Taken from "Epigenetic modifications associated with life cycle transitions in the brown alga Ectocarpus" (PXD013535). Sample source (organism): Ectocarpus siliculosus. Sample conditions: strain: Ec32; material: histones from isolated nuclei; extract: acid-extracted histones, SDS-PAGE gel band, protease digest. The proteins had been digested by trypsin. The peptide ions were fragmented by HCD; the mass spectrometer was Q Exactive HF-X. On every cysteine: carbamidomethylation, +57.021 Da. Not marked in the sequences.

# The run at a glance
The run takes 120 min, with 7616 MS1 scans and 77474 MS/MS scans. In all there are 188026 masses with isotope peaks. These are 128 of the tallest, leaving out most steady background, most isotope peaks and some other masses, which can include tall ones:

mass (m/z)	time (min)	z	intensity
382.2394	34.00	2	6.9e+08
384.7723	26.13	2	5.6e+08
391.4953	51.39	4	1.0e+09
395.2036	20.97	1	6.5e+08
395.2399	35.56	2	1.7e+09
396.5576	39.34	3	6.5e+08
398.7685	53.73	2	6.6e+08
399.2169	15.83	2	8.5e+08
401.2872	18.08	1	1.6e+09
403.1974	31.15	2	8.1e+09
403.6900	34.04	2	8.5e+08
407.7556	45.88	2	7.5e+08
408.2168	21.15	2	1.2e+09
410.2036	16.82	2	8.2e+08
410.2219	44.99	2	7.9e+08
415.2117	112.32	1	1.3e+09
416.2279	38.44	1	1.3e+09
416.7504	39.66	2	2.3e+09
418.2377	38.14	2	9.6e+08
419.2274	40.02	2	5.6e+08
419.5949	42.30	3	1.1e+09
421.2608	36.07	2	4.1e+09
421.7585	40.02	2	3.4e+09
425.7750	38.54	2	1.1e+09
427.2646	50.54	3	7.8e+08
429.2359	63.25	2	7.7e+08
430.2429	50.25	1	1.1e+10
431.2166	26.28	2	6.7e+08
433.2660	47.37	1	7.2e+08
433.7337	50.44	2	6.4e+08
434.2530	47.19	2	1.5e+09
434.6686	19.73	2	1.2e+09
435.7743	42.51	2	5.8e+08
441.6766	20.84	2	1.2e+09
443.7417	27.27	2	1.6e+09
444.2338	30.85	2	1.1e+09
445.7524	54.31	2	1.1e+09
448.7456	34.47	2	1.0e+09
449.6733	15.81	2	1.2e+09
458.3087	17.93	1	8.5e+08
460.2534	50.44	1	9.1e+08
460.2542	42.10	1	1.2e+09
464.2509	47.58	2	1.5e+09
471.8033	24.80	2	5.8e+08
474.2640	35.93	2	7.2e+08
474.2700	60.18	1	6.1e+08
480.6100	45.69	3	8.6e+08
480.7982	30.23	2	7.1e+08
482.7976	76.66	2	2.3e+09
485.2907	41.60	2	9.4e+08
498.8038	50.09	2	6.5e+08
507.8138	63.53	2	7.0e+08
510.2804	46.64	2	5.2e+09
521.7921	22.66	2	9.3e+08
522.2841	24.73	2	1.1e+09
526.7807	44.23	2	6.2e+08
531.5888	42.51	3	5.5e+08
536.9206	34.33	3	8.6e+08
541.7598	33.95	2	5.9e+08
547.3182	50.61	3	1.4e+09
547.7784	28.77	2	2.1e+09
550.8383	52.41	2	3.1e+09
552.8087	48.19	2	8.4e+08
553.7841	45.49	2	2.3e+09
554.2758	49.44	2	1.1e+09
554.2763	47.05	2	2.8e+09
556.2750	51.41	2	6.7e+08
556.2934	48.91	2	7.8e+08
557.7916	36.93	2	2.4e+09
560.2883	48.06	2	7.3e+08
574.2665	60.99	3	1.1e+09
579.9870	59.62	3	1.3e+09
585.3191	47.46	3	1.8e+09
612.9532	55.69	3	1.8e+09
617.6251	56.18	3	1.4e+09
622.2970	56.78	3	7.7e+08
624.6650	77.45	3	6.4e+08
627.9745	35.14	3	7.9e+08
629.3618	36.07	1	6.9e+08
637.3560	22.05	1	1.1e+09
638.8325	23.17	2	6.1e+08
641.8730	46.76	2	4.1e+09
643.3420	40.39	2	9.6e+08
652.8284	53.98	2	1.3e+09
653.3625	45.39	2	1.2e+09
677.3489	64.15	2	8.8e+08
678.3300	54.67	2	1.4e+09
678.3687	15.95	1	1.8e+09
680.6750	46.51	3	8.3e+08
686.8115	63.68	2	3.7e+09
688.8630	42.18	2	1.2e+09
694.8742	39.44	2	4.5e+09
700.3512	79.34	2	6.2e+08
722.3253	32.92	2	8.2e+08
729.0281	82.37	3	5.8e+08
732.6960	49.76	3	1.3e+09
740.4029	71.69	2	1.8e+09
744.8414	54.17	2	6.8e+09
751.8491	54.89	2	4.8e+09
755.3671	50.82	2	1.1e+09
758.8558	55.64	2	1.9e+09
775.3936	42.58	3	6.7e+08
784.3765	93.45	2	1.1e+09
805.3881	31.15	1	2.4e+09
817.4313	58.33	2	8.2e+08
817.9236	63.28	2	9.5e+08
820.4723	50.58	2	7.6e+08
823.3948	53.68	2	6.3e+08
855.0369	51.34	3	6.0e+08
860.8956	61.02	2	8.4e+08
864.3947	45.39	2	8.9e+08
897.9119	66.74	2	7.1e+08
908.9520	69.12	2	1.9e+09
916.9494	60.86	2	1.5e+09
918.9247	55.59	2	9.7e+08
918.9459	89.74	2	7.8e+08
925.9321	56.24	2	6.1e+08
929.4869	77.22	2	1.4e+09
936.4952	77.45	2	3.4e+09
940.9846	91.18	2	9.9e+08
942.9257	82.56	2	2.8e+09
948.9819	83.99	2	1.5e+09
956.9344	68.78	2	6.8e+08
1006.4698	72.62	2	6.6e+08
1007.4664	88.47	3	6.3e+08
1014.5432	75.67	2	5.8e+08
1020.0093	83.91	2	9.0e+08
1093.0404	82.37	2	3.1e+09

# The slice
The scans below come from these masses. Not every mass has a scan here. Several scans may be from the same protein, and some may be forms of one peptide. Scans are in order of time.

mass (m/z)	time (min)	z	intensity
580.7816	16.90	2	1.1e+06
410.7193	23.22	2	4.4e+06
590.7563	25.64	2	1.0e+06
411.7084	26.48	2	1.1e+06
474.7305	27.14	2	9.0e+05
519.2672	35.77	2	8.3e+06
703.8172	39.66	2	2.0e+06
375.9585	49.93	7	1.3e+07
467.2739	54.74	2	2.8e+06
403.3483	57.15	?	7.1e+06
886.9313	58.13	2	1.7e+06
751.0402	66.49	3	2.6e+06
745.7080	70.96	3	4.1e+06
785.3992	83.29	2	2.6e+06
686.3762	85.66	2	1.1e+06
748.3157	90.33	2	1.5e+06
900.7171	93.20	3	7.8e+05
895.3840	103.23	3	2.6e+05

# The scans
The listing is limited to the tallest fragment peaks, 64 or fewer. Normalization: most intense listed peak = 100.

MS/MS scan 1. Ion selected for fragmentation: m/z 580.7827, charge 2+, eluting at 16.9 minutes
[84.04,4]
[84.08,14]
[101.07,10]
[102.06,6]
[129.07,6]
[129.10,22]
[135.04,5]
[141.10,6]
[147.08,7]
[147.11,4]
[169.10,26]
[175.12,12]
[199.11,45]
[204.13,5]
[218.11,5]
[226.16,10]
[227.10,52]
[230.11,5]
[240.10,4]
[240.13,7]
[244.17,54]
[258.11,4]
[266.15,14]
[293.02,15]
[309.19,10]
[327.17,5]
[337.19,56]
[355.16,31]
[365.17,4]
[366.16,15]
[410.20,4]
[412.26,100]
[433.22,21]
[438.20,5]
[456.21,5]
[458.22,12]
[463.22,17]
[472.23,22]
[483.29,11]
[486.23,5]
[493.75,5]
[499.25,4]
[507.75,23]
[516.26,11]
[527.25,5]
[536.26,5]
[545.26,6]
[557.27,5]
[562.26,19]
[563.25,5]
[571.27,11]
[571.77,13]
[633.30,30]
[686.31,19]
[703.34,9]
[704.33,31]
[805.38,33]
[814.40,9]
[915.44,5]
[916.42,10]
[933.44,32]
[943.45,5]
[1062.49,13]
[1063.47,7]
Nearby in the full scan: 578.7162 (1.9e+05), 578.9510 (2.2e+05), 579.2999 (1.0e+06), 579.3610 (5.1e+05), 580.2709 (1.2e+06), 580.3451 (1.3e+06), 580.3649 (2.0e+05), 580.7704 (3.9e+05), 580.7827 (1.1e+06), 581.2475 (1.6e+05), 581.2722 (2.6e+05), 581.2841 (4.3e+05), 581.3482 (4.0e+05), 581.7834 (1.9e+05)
Best hit: REAEAEKEAGA
Confidence in the match: firm
Other contenders: none
From: Mitochondrial TOM complex subunit, Tom20 homolog (Tom20, D7G842)
Fragment assignments: 84.04: immonium E-H2O, 84.08: immonium K-NH3, 102.06: immonium E, 129.07: y2-H2O, 147.08: y2, 218.11: y3, 458.22: y5-NH3, 463.22: b8-H2O^2, 472.23: b8^2, 486.23: b4, 507.75: b9^2, 527.25: b10-H2O^2, 536.26: b10^2, 557.27: b5, 686.31: b6, 814.40: b7, 943.45: b8

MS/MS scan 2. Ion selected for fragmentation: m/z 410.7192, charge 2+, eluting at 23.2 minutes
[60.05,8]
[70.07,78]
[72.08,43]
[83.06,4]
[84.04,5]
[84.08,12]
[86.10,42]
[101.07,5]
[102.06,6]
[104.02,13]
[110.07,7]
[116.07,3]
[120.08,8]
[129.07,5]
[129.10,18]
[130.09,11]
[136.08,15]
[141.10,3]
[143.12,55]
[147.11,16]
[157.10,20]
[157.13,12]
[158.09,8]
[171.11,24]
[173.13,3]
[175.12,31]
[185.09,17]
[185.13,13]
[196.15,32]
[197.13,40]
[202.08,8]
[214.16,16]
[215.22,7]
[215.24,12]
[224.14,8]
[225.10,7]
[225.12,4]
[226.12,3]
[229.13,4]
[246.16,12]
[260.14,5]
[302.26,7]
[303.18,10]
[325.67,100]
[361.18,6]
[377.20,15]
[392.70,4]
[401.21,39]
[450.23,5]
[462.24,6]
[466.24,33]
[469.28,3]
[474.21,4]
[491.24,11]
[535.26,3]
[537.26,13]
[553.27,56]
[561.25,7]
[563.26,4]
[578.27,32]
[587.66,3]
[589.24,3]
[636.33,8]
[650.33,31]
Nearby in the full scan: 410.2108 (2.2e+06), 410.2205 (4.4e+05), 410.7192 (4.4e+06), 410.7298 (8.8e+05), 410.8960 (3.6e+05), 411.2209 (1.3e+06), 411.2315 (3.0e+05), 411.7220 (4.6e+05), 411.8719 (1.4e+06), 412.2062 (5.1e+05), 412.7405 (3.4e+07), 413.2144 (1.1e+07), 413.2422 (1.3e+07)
Best hit: VAPSYGAR
Confidence in the match: firm
Other contenders: none
From: Uncharacterized protein (Esi_0344_0019, D7FYH5)
Fragment assignments: 60.05: immonium S, 70.07: immonium P, 72.08: immonium V, 101.07: int. GA-CO, 129.07: int. GA, 136.08: immonium Y, 143.12: a2, 157.10: int. PS-CO, 158.09: y1-NH3, 171.11: b2, 175.12: y1, 185.09: int. PS, 229.13: y2-NH3, 246.16: y2, 303.18: y3, 325.67: y6^2, 361.18: y7^2, 466.24: y4, 535.26: y5-H2O, 553.27: y5, 650.33: y6

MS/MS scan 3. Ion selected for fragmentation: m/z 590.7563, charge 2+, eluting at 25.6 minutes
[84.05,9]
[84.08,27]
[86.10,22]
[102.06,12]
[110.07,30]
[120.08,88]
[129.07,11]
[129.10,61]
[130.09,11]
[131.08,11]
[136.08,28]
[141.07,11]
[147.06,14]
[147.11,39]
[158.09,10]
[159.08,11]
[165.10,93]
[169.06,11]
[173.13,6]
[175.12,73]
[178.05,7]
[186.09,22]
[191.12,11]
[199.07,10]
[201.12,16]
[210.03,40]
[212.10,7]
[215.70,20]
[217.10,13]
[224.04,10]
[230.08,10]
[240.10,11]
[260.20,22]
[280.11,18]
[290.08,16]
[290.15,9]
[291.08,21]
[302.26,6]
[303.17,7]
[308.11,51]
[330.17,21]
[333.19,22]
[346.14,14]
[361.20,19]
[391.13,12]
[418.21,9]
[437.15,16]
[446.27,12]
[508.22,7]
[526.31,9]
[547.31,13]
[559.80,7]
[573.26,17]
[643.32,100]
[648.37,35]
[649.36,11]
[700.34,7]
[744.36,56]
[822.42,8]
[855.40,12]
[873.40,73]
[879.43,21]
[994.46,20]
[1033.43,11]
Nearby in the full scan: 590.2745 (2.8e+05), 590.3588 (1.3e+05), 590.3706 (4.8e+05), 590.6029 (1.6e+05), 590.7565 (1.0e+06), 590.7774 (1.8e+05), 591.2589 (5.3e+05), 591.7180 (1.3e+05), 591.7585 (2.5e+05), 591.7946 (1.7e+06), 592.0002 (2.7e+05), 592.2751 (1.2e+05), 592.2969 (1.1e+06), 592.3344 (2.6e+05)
Best hit: FCETPQQDR
Confidence in the match: firm
Other contenders: none
From: Uncharacterized protein (Esi_0344_0019, D7FYH5)
Fragment assignments: 84.05: immonium E-H2O, 102.06: immonium E, 120.08: immonium F, 158.09: y1-NH3, 175.12: y1, 280.11: a2, 290.15: y2, 308.11: b2, 391.13: int. CET, 418.21: y3, 437.15: b3, 508.22: y8-H2O^2, 643.32: y5, 744.36: y6, 855.40: y7-H2O, 873.40: y7, 1033.43: y8

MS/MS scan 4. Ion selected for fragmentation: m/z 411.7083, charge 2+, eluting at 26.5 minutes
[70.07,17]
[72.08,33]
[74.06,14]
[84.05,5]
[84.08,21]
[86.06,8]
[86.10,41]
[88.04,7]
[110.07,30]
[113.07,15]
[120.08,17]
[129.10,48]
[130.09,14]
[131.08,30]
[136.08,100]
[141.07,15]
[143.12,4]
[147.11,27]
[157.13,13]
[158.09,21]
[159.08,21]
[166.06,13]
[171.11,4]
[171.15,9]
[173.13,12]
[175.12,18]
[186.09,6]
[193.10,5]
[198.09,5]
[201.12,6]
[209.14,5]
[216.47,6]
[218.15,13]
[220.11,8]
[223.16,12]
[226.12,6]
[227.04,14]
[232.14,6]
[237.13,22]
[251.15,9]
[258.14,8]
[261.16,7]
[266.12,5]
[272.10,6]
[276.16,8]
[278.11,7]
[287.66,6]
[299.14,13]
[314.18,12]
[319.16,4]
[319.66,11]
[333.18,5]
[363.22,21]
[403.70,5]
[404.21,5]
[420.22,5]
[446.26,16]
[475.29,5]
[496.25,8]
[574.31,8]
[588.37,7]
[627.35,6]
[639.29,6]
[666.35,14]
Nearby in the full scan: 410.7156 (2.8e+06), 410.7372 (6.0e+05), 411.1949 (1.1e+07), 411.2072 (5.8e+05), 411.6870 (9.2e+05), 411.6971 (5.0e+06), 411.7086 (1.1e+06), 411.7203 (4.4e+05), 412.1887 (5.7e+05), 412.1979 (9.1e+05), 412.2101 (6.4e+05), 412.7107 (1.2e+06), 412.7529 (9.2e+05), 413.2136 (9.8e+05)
Best hit: no reliable match

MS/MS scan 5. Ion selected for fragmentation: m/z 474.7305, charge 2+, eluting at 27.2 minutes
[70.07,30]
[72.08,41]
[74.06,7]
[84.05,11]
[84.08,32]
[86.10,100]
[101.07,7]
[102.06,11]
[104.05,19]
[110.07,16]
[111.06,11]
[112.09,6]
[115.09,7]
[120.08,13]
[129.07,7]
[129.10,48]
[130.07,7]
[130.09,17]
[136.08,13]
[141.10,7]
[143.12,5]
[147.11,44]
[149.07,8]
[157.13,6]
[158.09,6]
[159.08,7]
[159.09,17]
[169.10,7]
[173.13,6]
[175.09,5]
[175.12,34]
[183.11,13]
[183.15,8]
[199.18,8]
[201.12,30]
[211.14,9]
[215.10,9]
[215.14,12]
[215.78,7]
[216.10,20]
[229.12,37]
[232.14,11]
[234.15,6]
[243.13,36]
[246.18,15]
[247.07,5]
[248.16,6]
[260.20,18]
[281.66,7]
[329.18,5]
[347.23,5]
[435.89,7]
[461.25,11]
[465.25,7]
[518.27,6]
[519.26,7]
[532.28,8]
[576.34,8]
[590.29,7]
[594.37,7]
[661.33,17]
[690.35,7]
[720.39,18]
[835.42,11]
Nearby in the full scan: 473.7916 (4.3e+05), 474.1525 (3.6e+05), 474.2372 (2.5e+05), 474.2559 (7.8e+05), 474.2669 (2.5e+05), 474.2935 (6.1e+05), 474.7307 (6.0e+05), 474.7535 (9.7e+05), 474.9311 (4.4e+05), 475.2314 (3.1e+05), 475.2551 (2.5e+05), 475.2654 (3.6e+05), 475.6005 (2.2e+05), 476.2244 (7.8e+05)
Best hit: WTAATADGR
Confidence in the match: good
Other contenders: none
From: Methionine aminopeptidase (Esi_0044_0017, D8LNA6)
Fragment assignments: 74.06: immonium T, 112.09: immonium R-NH3, 158.09: y1-NH3, 159.09: immonium W, 175.12: y1, 232.14: y2, 519.26: y5, 590.29: y6, 661.33: y7
Further peaks fit a co-eluting peptide: LDGSTGASLK [z=2] - 147.11: y1, 229.12: b2, 260.20: y2, 347.23: y3, 576.34: y6, 720.39: y8, 835.42: y9

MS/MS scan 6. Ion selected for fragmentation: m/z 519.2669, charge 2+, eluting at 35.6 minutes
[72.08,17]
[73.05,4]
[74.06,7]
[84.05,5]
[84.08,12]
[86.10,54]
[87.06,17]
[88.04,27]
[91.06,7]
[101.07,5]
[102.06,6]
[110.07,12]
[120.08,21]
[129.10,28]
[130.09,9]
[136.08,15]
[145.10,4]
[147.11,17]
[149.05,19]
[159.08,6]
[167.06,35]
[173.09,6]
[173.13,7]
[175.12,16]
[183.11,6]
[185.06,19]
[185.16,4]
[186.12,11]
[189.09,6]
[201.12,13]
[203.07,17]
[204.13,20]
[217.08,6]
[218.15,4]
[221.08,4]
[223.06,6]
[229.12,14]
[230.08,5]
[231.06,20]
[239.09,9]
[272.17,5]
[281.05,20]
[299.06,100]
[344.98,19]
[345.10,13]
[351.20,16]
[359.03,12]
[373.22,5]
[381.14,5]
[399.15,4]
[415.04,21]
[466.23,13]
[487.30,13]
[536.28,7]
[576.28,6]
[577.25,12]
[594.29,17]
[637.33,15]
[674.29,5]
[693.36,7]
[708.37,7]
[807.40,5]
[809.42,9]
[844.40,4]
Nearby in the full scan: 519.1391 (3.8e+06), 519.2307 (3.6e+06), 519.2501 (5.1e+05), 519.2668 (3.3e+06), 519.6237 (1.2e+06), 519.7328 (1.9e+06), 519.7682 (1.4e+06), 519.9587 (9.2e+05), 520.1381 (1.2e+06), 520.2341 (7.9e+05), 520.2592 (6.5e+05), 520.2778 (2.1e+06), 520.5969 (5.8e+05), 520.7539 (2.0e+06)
Best hit: no confident match

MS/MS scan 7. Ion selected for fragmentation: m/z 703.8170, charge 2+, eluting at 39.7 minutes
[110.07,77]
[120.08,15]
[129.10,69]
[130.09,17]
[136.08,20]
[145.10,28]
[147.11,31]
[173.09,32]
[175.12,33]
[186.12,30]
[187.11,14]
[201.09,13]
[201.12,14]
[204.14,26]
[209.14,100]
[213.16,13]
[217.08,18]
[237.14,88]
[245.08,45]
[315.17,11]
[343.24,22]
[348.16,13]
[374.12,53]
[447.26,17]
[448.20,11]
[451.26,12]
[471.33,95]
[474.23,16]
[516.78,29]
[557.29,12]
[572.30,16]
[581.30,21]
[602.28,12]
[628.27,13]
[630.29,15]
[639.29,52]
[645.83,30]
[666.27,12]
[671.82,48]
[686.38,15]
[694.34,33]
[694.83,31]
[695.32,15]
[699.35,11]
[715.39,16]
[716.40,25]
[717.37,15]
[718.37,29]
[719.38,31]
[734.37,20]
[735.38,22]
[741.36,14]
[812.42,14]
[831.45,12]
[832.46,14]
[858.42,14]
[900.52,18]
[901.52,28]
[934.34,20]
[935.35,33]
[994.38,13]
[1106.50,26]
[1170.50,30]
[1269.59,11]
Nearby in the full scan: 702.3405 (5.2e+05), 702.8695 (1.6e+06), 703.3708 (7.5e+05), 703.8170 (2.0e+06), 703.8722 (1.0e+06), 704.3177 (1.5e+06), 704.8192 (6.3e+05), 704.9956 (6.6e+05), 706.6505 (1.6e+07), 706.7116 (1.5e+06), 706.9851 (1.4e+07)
Best hit: HVEDFIAM(ox)DEGK
Confidence in the match: firm
Other contenders: none
From: Uncharacterized protein (Esi_0344_0019, D7FYH5)
Fragment assignments: 110.07: immonium H, 120.08: immonium F, 129.10: y1-H2O, 130.09: y1-NH3, 147.11: y1, 186.12: y2-H2O, 187.11: y2-NH3, 204.14: y2, 209.14: a2, 237.14: b2, 315.17: y3-H2O, 348.16: b3-H2O, 448.20: y4, 602.28: y6-CH4SO, 628.27: b5, 666.27: y6, 671.82: precursor-CH4SO^2, 741.36: b6, 1106.50: y10-CH4SO, 1170.50: y10, 1269.59: y11

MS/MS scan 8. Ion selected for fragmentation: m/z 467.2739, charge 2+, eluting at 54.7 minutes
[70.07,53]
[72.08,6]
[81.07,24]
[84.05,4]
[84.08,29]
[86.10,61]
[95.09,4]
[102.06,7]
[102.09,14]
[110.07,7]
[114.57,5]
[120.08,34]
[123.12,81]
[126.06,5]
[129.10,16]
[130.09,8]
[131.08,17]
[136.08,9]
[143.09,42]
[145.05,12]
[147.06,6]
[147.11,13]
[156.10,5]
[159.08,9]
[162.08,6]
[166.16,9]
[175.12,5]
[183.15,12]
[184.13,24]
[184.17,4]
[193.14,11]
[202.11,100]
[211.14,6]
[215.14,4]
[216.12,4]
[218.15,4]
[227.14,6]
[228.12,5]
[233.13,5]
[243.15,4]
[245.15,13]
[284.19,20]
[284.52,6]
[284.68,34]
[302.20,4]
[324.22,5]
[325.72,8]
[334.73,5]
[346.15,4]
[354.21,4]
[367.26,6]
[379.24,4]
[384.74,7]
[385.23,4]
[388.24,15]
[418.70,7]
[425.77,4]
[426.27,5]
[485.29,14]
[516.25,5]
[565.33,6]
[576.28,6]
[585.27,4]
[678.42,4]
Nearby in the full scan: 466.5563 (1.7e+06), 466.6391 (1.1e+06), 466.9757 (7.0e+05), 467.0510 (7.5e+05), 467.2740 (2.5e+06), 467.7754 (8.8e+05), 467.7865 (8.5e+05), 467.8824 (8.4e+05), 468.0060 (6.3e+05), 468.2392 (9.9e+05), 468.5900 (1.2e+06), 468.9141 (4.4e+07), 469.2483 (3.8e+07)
Best hit: SAPLSFIAK
Confidence in the match: firm
Other contenders: none
From: Mitochondrial TOM complex subunit, Tom20 homolog (Tom20, D7G842)
Fragment assignments: 70.07: immonium P, 84.08: immonium K-NH3, 86.10: immonium L/I, 120.08: immonium F, 129.10: y1-H2O, 130.09: y1-NH3, 131.08: a2, 147.11: y1, 159.08: b2, 218.15: y2, 388.24: y7^2, 565.33: y5, 678.42: y6

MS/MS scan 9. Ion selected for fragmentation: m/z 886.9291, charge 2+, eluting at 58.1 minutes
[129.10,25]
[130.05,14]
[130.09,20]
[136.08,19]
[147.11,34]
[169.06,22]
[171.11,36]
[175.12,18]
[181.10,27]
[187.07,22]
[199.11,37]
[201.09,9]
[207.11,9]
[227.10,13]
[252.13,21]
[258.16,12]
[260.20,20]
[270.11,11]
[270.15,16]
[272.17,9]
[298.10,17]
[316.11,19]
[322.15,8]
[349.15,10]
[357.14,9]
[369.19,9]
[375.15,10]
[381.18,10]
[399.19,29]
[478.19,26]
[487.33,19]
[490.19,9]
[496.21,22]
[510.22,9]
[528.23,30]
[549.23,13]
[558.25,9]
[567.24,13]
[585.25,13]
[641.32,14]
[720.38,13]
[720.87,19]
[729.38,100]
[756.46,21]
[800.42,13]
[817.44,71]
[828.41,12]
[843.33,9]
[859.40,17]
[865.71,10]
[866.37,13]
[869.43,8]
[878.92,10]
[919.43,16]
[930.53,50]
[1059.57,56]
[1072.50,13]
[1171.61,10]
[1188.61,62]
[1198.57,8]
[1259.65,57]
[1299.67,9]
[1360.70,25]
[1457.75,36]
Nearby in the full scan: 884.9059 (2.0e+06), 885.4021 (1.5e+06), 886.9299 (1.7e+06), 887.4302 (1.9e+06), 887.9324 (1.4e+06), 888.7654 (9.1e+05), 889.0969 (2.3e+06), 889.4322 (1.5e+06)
Best hit: EGEPTAEELSNENLIK
Confidence in the match: firm
Other contenders: none
From: Mitochondrial TOM complex subunit, Tom20 homolog (Tom20, D7G842)
Fragment assignments: 129.10: y1-H2O, 130.09: y1-NH3, 147.11: y1, 169.06: b2-H2O, 171.11: int. PT-CO, 181.10: int. PT-H2O, 187.07: b2, 199.11: int. PT, 201.09: int. AE, 227.10: int. EP, 252.13: int. PTA-H2O, 260.20: y2, 270.15: int. PTA, 298.10: b3-H2O, 316.11: b3, 399.19: int. EPTA, 487.33: y4, 496.21: b5-H2O, 528.23: int. PTAEE, 567.24: b6-H2O, 585.25: b6, 641.32: int. PTAEEL, 720.38: y13-H2O^2, 720.87: y13-NH3^2, 729.38: y13^2, 800.42: y7-NH3, 817.44: y7, 843.33: b8, 930.53: y8, 1059.57: y9, 1188.61: y10, 1259.65: y11, 1360.70: y12, 1457.75: y13

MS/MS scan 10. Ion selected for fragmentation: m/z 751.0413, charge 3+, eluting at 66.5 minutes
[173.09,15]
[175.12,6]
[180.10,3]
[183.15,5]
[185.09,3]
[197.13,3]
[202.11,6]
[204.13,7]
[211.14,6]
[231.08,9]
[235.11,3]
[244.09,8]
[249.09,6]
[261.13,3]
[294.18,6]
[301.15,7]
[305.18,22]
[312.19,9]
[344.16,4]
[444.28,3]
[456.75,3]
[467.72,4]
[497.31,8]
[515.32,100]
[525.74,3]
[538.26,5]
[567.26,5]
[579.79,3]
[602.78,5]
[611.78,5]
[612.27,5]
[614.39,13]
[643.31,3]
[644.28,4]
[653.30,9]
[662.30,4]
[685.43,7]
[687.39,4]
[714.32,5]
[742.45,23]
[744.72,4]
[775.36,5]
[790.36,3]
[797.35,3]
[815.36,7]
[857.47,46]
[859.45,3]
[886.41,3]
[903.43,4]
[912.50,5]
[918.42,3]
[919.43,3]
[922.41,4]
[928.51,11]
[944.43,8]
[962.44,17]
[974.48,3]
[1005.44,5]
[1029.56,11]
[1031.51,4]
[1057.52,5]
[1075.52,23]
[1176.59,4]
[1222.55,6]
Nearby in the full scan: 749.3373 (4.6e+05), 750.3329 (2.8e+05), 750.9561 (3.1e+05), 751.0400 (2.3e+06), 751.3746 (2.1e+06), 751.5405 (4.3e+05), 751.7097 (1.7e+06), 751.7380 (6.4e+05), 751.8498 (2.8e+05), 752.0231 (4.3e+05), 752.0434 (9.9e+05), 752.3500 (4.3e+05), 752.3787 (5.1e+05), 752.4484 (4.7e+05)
Best hit: TAQFEHTFLM(ox)TADGAVPLTGK
Confidence in the match: firm
Other contenders: none
From: Methionine aminopeptidase (Esi_0044_0017, D8LNA6)
Fragment assignments: 173.09: b2, 183.15: int. PL-CO, 197.13: int. VP, 204.13: y2, 211.14: int. PL, 231.08: int. M(ox)T-H2O, 244.09: int. ADG, 249.09: int. M(ox)T, 261.13: int. LM(ox), 294.18: int. PLT-H2O, 301.15: b3, 305.18: y3, 312.19: int. PLT, 497.31: y5-H2O, 515.32: y5, 538.26: b9^2, 579.79: y12-H2O^2, 602.78: b10-H2O^2, 611.78: b10^2, 614.39: y6, 653.30: b11-H2O^2, 662.30: b11^2, 685.43: y7, 714.32: b6, 742.45: y8, 815.36: b7, 857.47: y9, 928.51: y10, 944.43: b8-H2O, 962.44: b8, 1029.56: y11, 1031.51: y19-NH3^2, 1057.52: b9-H2O, 1075.52: b9, 1176.59: y12, 1222.55: b10

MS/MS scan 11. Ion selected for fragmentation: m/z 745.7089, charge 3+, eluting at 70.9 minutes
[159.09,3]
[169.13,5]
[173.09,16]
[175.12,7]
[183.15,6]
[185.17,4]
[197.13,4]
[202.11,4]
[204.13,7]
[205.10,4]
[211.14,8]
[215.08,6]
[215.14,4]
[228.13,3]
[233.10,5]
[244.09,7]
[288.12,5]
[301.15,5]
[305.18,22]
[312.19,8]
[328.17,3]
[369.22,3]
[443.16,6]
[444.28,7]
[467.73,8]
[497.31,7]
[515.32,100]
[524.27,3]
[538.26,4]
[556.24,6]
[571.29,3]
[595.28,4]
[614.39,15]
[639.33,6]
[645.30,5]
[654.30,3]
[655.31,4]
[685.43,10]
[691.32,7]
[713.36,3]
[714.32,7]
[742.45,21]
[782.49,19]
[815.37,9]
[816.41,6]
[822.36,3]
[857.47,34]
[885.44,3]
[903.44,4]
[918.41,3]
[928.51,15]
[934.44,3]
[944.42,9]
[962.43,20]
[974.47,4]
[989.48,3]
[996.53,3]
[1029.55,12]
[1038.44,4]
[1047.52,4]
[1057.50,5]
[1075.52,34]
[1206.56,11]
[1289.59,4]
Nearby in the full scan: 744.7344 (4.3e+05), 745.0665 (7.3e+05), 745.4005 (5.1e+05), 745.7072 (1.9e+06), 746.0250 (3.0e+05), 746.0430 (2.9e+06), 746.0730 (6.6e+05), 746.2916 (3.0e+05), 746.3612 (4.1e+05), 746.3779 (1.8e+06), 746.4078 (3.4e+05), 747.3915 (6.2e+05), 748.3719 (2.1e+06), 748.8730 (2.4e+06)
Compared with scan 10, the neutral mass is about 16.00 Da lighter. Recurring here: scan 10's y3, y5, y6, y7, y8, y9, y10 and y11. Moved by the same mass, divided by the ion's charge: that scan's b10 to 1206.56, b11^2 to 654.30.
Best hit: TAQFEHTFLMTADGAVPLTGK
Confidence in the match: firm
Other contenders: none
From: Methionine aminopeptidase (Esi_0044_0017, D8LNA6)
Fragment assignments: 169.13: int. VP-CO, 173.09: b2, 183.15: int. PL-CO, 197.13: int. VP, 204.13: y2, 205.10: int. MT-CO, 211.14: int. PL, 215.08: int. MT-H2O, 215.14: int. LT, 228.13: int. GAV, 233.10: int. MT, 244.09: int. ADG, 288.12: int. TAD, 301.15: b3, 305.18: y3, 312.19: int. PLT, 497.31: y5-H2O, 515.32: y5, 538.26: b9^2, 614.39: y6, 645.30: b11-H2O^2, 654.30: b11^2, 685.43: y7, 714.32: b6, 742.45: y8, 815.37: b7, 857.47: y9, 885.44: y17-H2O^2, 928.51: y10, 944.42: b8-H2O, 962.43: b8, 1029.55: y11, 1047.52: a9, 1057.50: b9-H2O, 1075.52: b9, 1206.56: b10, 1289.59: b11-H2O

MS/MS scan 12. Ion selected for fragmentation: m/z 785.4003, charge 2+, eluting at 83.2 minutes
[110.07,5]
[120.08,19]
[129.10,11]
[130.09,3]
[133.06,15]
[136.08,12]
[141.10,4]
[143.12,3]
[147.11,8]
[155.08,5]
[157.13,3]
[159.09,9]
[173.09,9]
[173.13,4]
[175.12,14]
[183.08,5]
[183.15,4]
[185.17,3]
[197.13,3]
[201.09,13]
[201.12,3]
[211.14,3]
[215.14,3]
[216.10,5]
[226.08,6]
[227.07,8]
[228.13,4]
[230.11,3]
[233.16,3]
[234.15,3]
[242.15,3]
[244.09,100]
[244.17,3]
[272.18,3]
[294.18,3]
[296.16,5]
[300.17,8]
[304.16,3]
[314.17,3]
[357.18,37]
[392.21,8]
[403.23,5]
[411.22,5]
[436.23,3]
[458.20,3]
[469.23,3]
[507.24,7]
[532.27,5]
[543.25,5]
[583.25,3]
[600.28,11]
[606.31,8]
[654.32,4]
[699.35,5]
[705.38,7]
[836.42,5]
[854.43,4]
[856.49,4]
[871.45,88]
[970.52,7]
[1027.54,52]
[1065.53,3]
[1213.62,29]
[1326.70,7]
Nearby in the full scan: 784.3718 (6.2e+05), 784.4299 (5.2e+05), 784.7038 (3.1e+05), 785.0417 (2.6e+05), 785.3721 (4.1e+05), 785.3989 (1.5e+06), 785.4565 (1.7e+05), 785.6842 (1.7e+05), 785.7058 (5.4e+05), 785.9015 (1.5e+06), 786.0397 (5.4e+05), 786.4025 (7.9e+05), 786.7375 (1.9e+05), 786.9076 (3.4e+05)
Best hit: DQLWGVPLEEVER
Confidence in the match: firm
Other contenders: none
From: Mitochondrial TOM complex subunit, Tom20 homolog (Tom20, D7G842)
Fragment assignments: 159.09: immonium W, 175.12: y1, 183.15: int. PL-CO, 197.13: int. VP, 211.14: int. PL, 216.10: a2, 226.08: b2-H2O, 227.07: b2-NH3, 242.15: int. QL, 244.09: b2, 272.18: int. LW-CO, 300.17: int. LW, 304.16: y2, 357.18: b3, 403.23: y3, 436.23: y7^2, 469.23: int. PLEE, 532.27: y4, 543.25: b4, 583.25: b5-NH3, 600.28: b5, 699.35: b6, 854.43: y7-NH3, 871.45: y7, 970.52: y8, 1027.54: y9, 1213.62: y10, 1326.70: y11
Further peaks fit a co-eluting peptide: EALM(ox)TTVHAM(ox)TATQMVVDGTSK [z=3] - 147.11: y1, 201.09: b2, 234.15: y2, 314.17: b3, 392.21: y4, 507.24: y5, 606.31: y6, 705.38: y7, 836.42: y8, 1065.53: y10

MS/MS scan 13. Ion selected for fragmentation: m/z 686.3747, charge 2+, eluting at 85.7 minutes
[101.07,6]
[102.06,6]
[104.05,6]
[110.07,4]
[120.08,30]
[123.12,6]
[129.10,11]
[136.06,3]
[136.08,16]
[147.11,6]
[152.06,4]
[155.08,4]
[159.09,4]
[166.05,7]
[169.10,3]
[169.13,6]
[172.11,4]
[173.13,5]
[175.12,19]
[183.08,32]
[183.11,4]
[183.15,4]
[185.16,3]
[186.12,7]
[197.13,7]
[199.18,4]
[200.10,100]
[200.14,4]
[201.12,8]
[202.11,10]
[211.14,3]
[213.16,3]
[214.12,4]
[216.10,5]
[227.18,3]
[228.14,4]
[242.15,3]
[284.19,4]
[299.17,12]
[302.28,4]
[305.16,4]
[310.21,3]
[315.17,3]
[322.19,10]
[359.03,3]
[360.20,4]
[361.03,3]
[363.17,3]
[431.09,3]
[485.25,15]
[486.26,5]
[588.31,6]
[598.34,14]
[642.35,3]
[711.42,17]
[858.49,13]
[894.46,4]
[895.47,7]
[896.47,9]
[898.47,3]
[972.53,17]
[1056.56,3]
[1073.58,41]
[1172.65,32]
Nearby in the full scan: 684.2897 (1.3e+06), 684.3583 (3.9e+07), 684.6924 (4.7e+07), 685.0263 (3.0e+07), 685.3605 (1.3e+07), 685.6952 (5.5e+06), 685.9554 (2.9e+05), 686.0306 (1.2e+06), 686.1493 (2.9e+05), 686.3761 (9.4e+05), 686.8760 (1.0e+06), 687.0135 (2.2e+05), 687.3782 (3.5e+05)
Best hit: AQVTNFLLYFR
Confidence in the match: firm
Other contenders: none
From: Mitochondrial TOM complex subunit, Tom20 homolog (Tom20, D7G842)
Fragment assignments: 101.07: immonium Q, 120.08: immonium F, 136.08: immonium Y, 172.11: a2, 173.13: int. VT-CO, 175.12: y1, 183.08: b2-NH3, 183.11: int. VT-H2O, 199.18: int. LL-CO, 200.10: b2, 200.14: int. QV-CO, 201.12: int. VT, 216.10: int. TN, 227.18: int. LL, 228.14: int. QV, 299.17: b3, 305.16: y2-NH3, 315.17: int. VTN, 322.19: y2, 363.17: int. TNF, 485.25: y3, 598.34: y4, 642.35: y10-NH3^2, 711.42: y5, 858.49: y6, 972.53: y7, 1056.56: y8-NH3, 1073.58: y8, 1172.65: y9

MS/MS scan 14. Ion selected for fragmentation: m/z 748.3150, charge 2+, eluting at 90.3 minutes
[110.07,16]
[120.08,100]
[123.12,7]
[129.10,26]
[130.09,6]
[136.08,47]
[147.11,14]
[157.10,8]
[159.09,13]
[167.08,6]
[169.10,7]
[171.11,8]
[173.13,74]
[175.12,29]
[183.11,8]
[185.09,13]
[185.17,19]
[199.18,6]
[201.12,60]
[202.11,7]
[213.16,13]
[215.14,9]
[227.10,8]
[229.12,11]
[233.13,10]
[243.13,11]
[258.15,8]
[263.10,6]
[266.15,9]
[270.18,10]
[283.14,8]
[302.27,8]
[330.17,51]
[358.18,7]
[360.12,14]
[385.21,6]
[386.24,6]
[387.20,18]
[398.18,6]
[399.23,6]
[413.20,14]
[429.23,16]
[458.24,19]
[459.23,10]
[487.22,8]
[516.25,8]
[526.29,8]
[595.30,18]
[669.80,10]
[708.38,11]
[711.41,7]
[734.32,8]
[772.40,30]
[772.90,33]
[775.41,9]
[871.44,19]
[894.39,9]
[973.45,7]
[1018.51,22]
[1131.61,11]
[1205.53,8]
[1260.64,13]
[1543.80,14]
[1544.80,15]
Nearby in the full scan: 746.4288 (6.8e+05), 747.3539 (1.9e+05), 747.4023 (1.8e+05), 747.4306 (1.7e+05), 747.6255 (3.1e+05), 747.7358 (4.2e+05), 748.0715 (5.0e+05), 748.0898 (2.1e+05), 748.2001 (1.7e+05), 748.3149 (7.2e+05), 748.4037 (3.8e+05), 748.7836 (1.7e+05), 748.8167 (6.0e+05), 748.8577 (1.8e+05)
Best hit: no reliable match
Seems to contain ions of: SIEVLGVPSVELFYLHAPDR [z=3] - 175.12: y1, 201.12: b2, 330.17: b3, 387.20: y3, 429.23: b4, 458.24: y4, 595.30: y5, 708.38: y6, 871.44: y7, 1018.51: y8, 1260.64: y10

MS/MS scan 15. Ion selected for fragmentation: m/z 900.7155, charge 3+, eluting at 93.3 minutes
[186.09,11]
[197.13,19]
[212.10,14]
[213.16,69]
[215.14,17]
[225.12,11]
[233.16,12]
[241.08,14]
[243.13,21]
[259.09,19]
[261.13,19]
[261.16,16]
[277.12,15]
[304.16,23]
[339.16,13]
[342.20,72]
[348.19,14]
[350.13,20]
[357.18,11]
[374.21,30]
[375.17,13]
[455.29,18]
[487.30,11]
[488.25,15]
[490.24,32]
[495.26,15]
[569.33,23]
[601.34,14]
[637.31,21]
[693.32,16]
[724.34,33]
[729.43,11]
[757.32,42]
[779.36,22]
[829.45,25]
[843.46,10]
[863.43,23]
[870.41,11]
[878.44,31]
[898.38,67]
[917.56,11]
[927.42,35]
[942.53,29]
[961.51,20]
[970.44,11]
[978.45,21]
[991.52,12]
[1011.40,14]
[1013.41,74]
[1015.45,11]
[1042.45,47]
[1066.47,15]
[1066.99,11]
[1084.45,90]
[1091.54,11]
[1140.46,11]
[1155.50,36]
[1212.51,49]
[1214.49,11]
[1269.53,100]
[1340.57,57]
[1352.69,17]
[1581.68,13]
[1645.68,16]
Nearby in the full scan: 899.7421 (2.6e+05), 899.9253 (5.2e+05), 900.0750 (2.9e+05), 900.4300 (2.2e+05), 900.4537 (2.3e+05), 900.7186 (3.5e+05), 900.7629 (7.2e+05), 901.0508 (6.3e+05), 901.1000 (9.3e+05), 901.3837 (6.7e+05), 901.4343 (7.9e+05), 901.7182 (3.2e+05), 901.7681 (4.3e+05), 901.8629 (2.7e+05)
Best hit: LFDSNDM(ox)TAFEEELDGIDM(ox)FSNK
Confidence in the match: good
Other contenders: none
From: Uncharacterized protein (Esi_0344_0019, D7FYH5)
Fragment assignments: 233.16: a2, 261.16: b2, 348.19: y3, 495.26: y4, 693.32: y6-CH4SO, 757.32: y6, 863.43: y8-CH4SO, 870.41: y7, 927.42: y8, 978.45: y9-CH4SO, 1011.40: b9, 1042.45: y9, 1091.54: y10-CH4SO, 1140.46: b10-H2O, 1269.53: b11-H2O

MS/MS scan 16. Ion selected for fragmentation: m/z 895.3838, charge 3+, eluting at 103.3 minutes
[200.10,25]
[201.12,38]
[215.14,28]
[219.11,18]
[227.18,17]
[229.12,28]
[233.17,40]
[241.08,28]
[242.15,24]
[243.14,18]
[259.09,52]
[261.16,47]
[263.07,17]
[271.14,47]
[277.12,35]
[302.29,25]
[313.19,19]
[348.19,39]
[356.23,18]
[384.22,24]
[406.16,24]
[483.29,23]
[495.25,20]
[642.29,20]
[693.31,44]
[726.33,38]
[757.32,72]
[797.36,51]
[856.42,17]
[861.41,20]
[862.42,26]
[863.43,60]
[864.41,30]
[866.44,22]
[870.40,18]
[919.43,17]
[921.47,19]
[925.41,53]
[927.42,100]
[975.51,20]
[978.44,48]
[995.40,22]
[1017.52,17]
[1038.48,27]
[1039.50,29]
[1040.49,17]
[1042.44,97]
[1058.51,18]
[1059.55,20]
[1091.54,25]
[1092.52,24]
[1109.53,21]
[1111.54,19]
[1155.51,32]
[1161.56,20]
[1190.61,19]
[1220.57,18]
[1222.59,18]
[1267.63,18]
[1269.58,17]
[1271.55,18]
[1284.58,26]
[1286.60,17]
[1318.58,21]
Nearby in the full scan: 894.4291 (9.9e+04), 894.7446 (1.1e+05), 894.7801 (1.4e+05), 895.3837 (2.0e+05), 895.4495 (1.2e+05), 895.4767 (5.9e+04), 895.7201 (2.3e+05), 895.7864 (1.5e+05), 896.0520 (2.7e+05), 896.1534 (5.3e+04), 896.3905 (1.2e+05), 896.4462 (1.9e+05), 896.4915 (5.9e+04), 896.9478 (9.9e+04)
Relative to scan 15, the neutral mass is about 16.00 Da lighter. The peaks in common include scan 15's b2, y3, y4, y6, y7, y8 and y9. Shifted by that mass: scan 15's b9 to 995.40.
Best hit: LFDSNDMTAFEEELDGIDM(ox)FSNK
Confidence in the match: firm
Other contenders: none
From: Uncharacterized protein (Esi_0344_0019, D7FYH5)
Fragment assignments: 233.17: a2, 261.16: b2, 348.19: y3, 406.16: int. FEE, 495.25: y4, 642.29: y5, 757.32: y6, 863.43: y8-CH4SO, 870.40: y7, 927.42: y8, 995.40: b9, 1042.44: y9, 1091.54: y10-CH4SO, 1220.57: y11-CH4SO, 1284.58: y11

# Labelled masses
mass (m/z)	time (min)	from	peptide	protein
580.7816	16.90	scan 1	REAEAEKEAGA	Tom20
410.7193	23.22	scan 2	VAPSYGAR	Uncharacterized protein (D7FYH5)
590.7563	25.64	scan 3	FCETPQQDR	Uncharacterized protein (D7FYH5)
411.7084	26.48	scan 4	unlabelled	-
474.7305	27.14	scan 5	WTAATADGR	Methionine aminopeptidase (D8LNA6)
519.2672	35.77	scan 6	unlabelled	-
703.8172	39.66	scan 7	HVEDFIAM(ox)DEGK	Uncharacterized protein (D7FYH5)
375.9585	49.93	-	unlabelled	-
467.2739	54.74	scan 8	SAPLSFIAK	Tom20
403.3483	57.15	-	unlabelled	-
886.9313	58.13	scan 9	EGEPTAEELSNENLIK	Tom20
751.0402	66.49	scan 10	TAQFEHTFLM(ox)TADGAVPLTGK	Methionine aminopeptidase (D8LNA6)
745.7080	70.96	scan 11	TAQFEHTFLMTADGAVPLTGK	Methionine aminopeptidase (D8LNA6)
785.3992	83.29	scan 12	DQLWGVPLEEVER	Tom20
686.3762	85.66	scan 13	AQVTNFLLYFR	Tom20
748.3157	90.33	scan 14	unlabelled	-
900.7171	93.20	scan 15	LFDSNDM(ox)TAFEEELDGIDM(ox)FSNK	Uncharacterized protein (D7FYH5)
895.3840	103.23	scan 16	LFDSNDMTAFEEELDGIDM(ox)FSNK	Uncharacterized protein (D7FYH5)

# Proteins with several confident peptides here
- Scans 1, 8, 9, 12 and 13: 5 peptides of Mitochondrial TOM complex subunit, Tom20 homolog (Tom20, D7G842). These scans cover residues 71-79, 93-108, 216-239 and 250-260 of its 260 residues.
- Scans 2, 3, 7, 15 and 16: 4 peptides of Uncharacterized protein (Esi_0344_0019, D7FYH5). These scans cover residues 155-194 and 204-215 of its 338 residues.
- Scans 5, 10 and 11: 2 peptides of Methionine aminopeptidase (Esi_0044_0017, D8LNA6). These scans cover residues 361-369 and 371-391 of its 402 residues.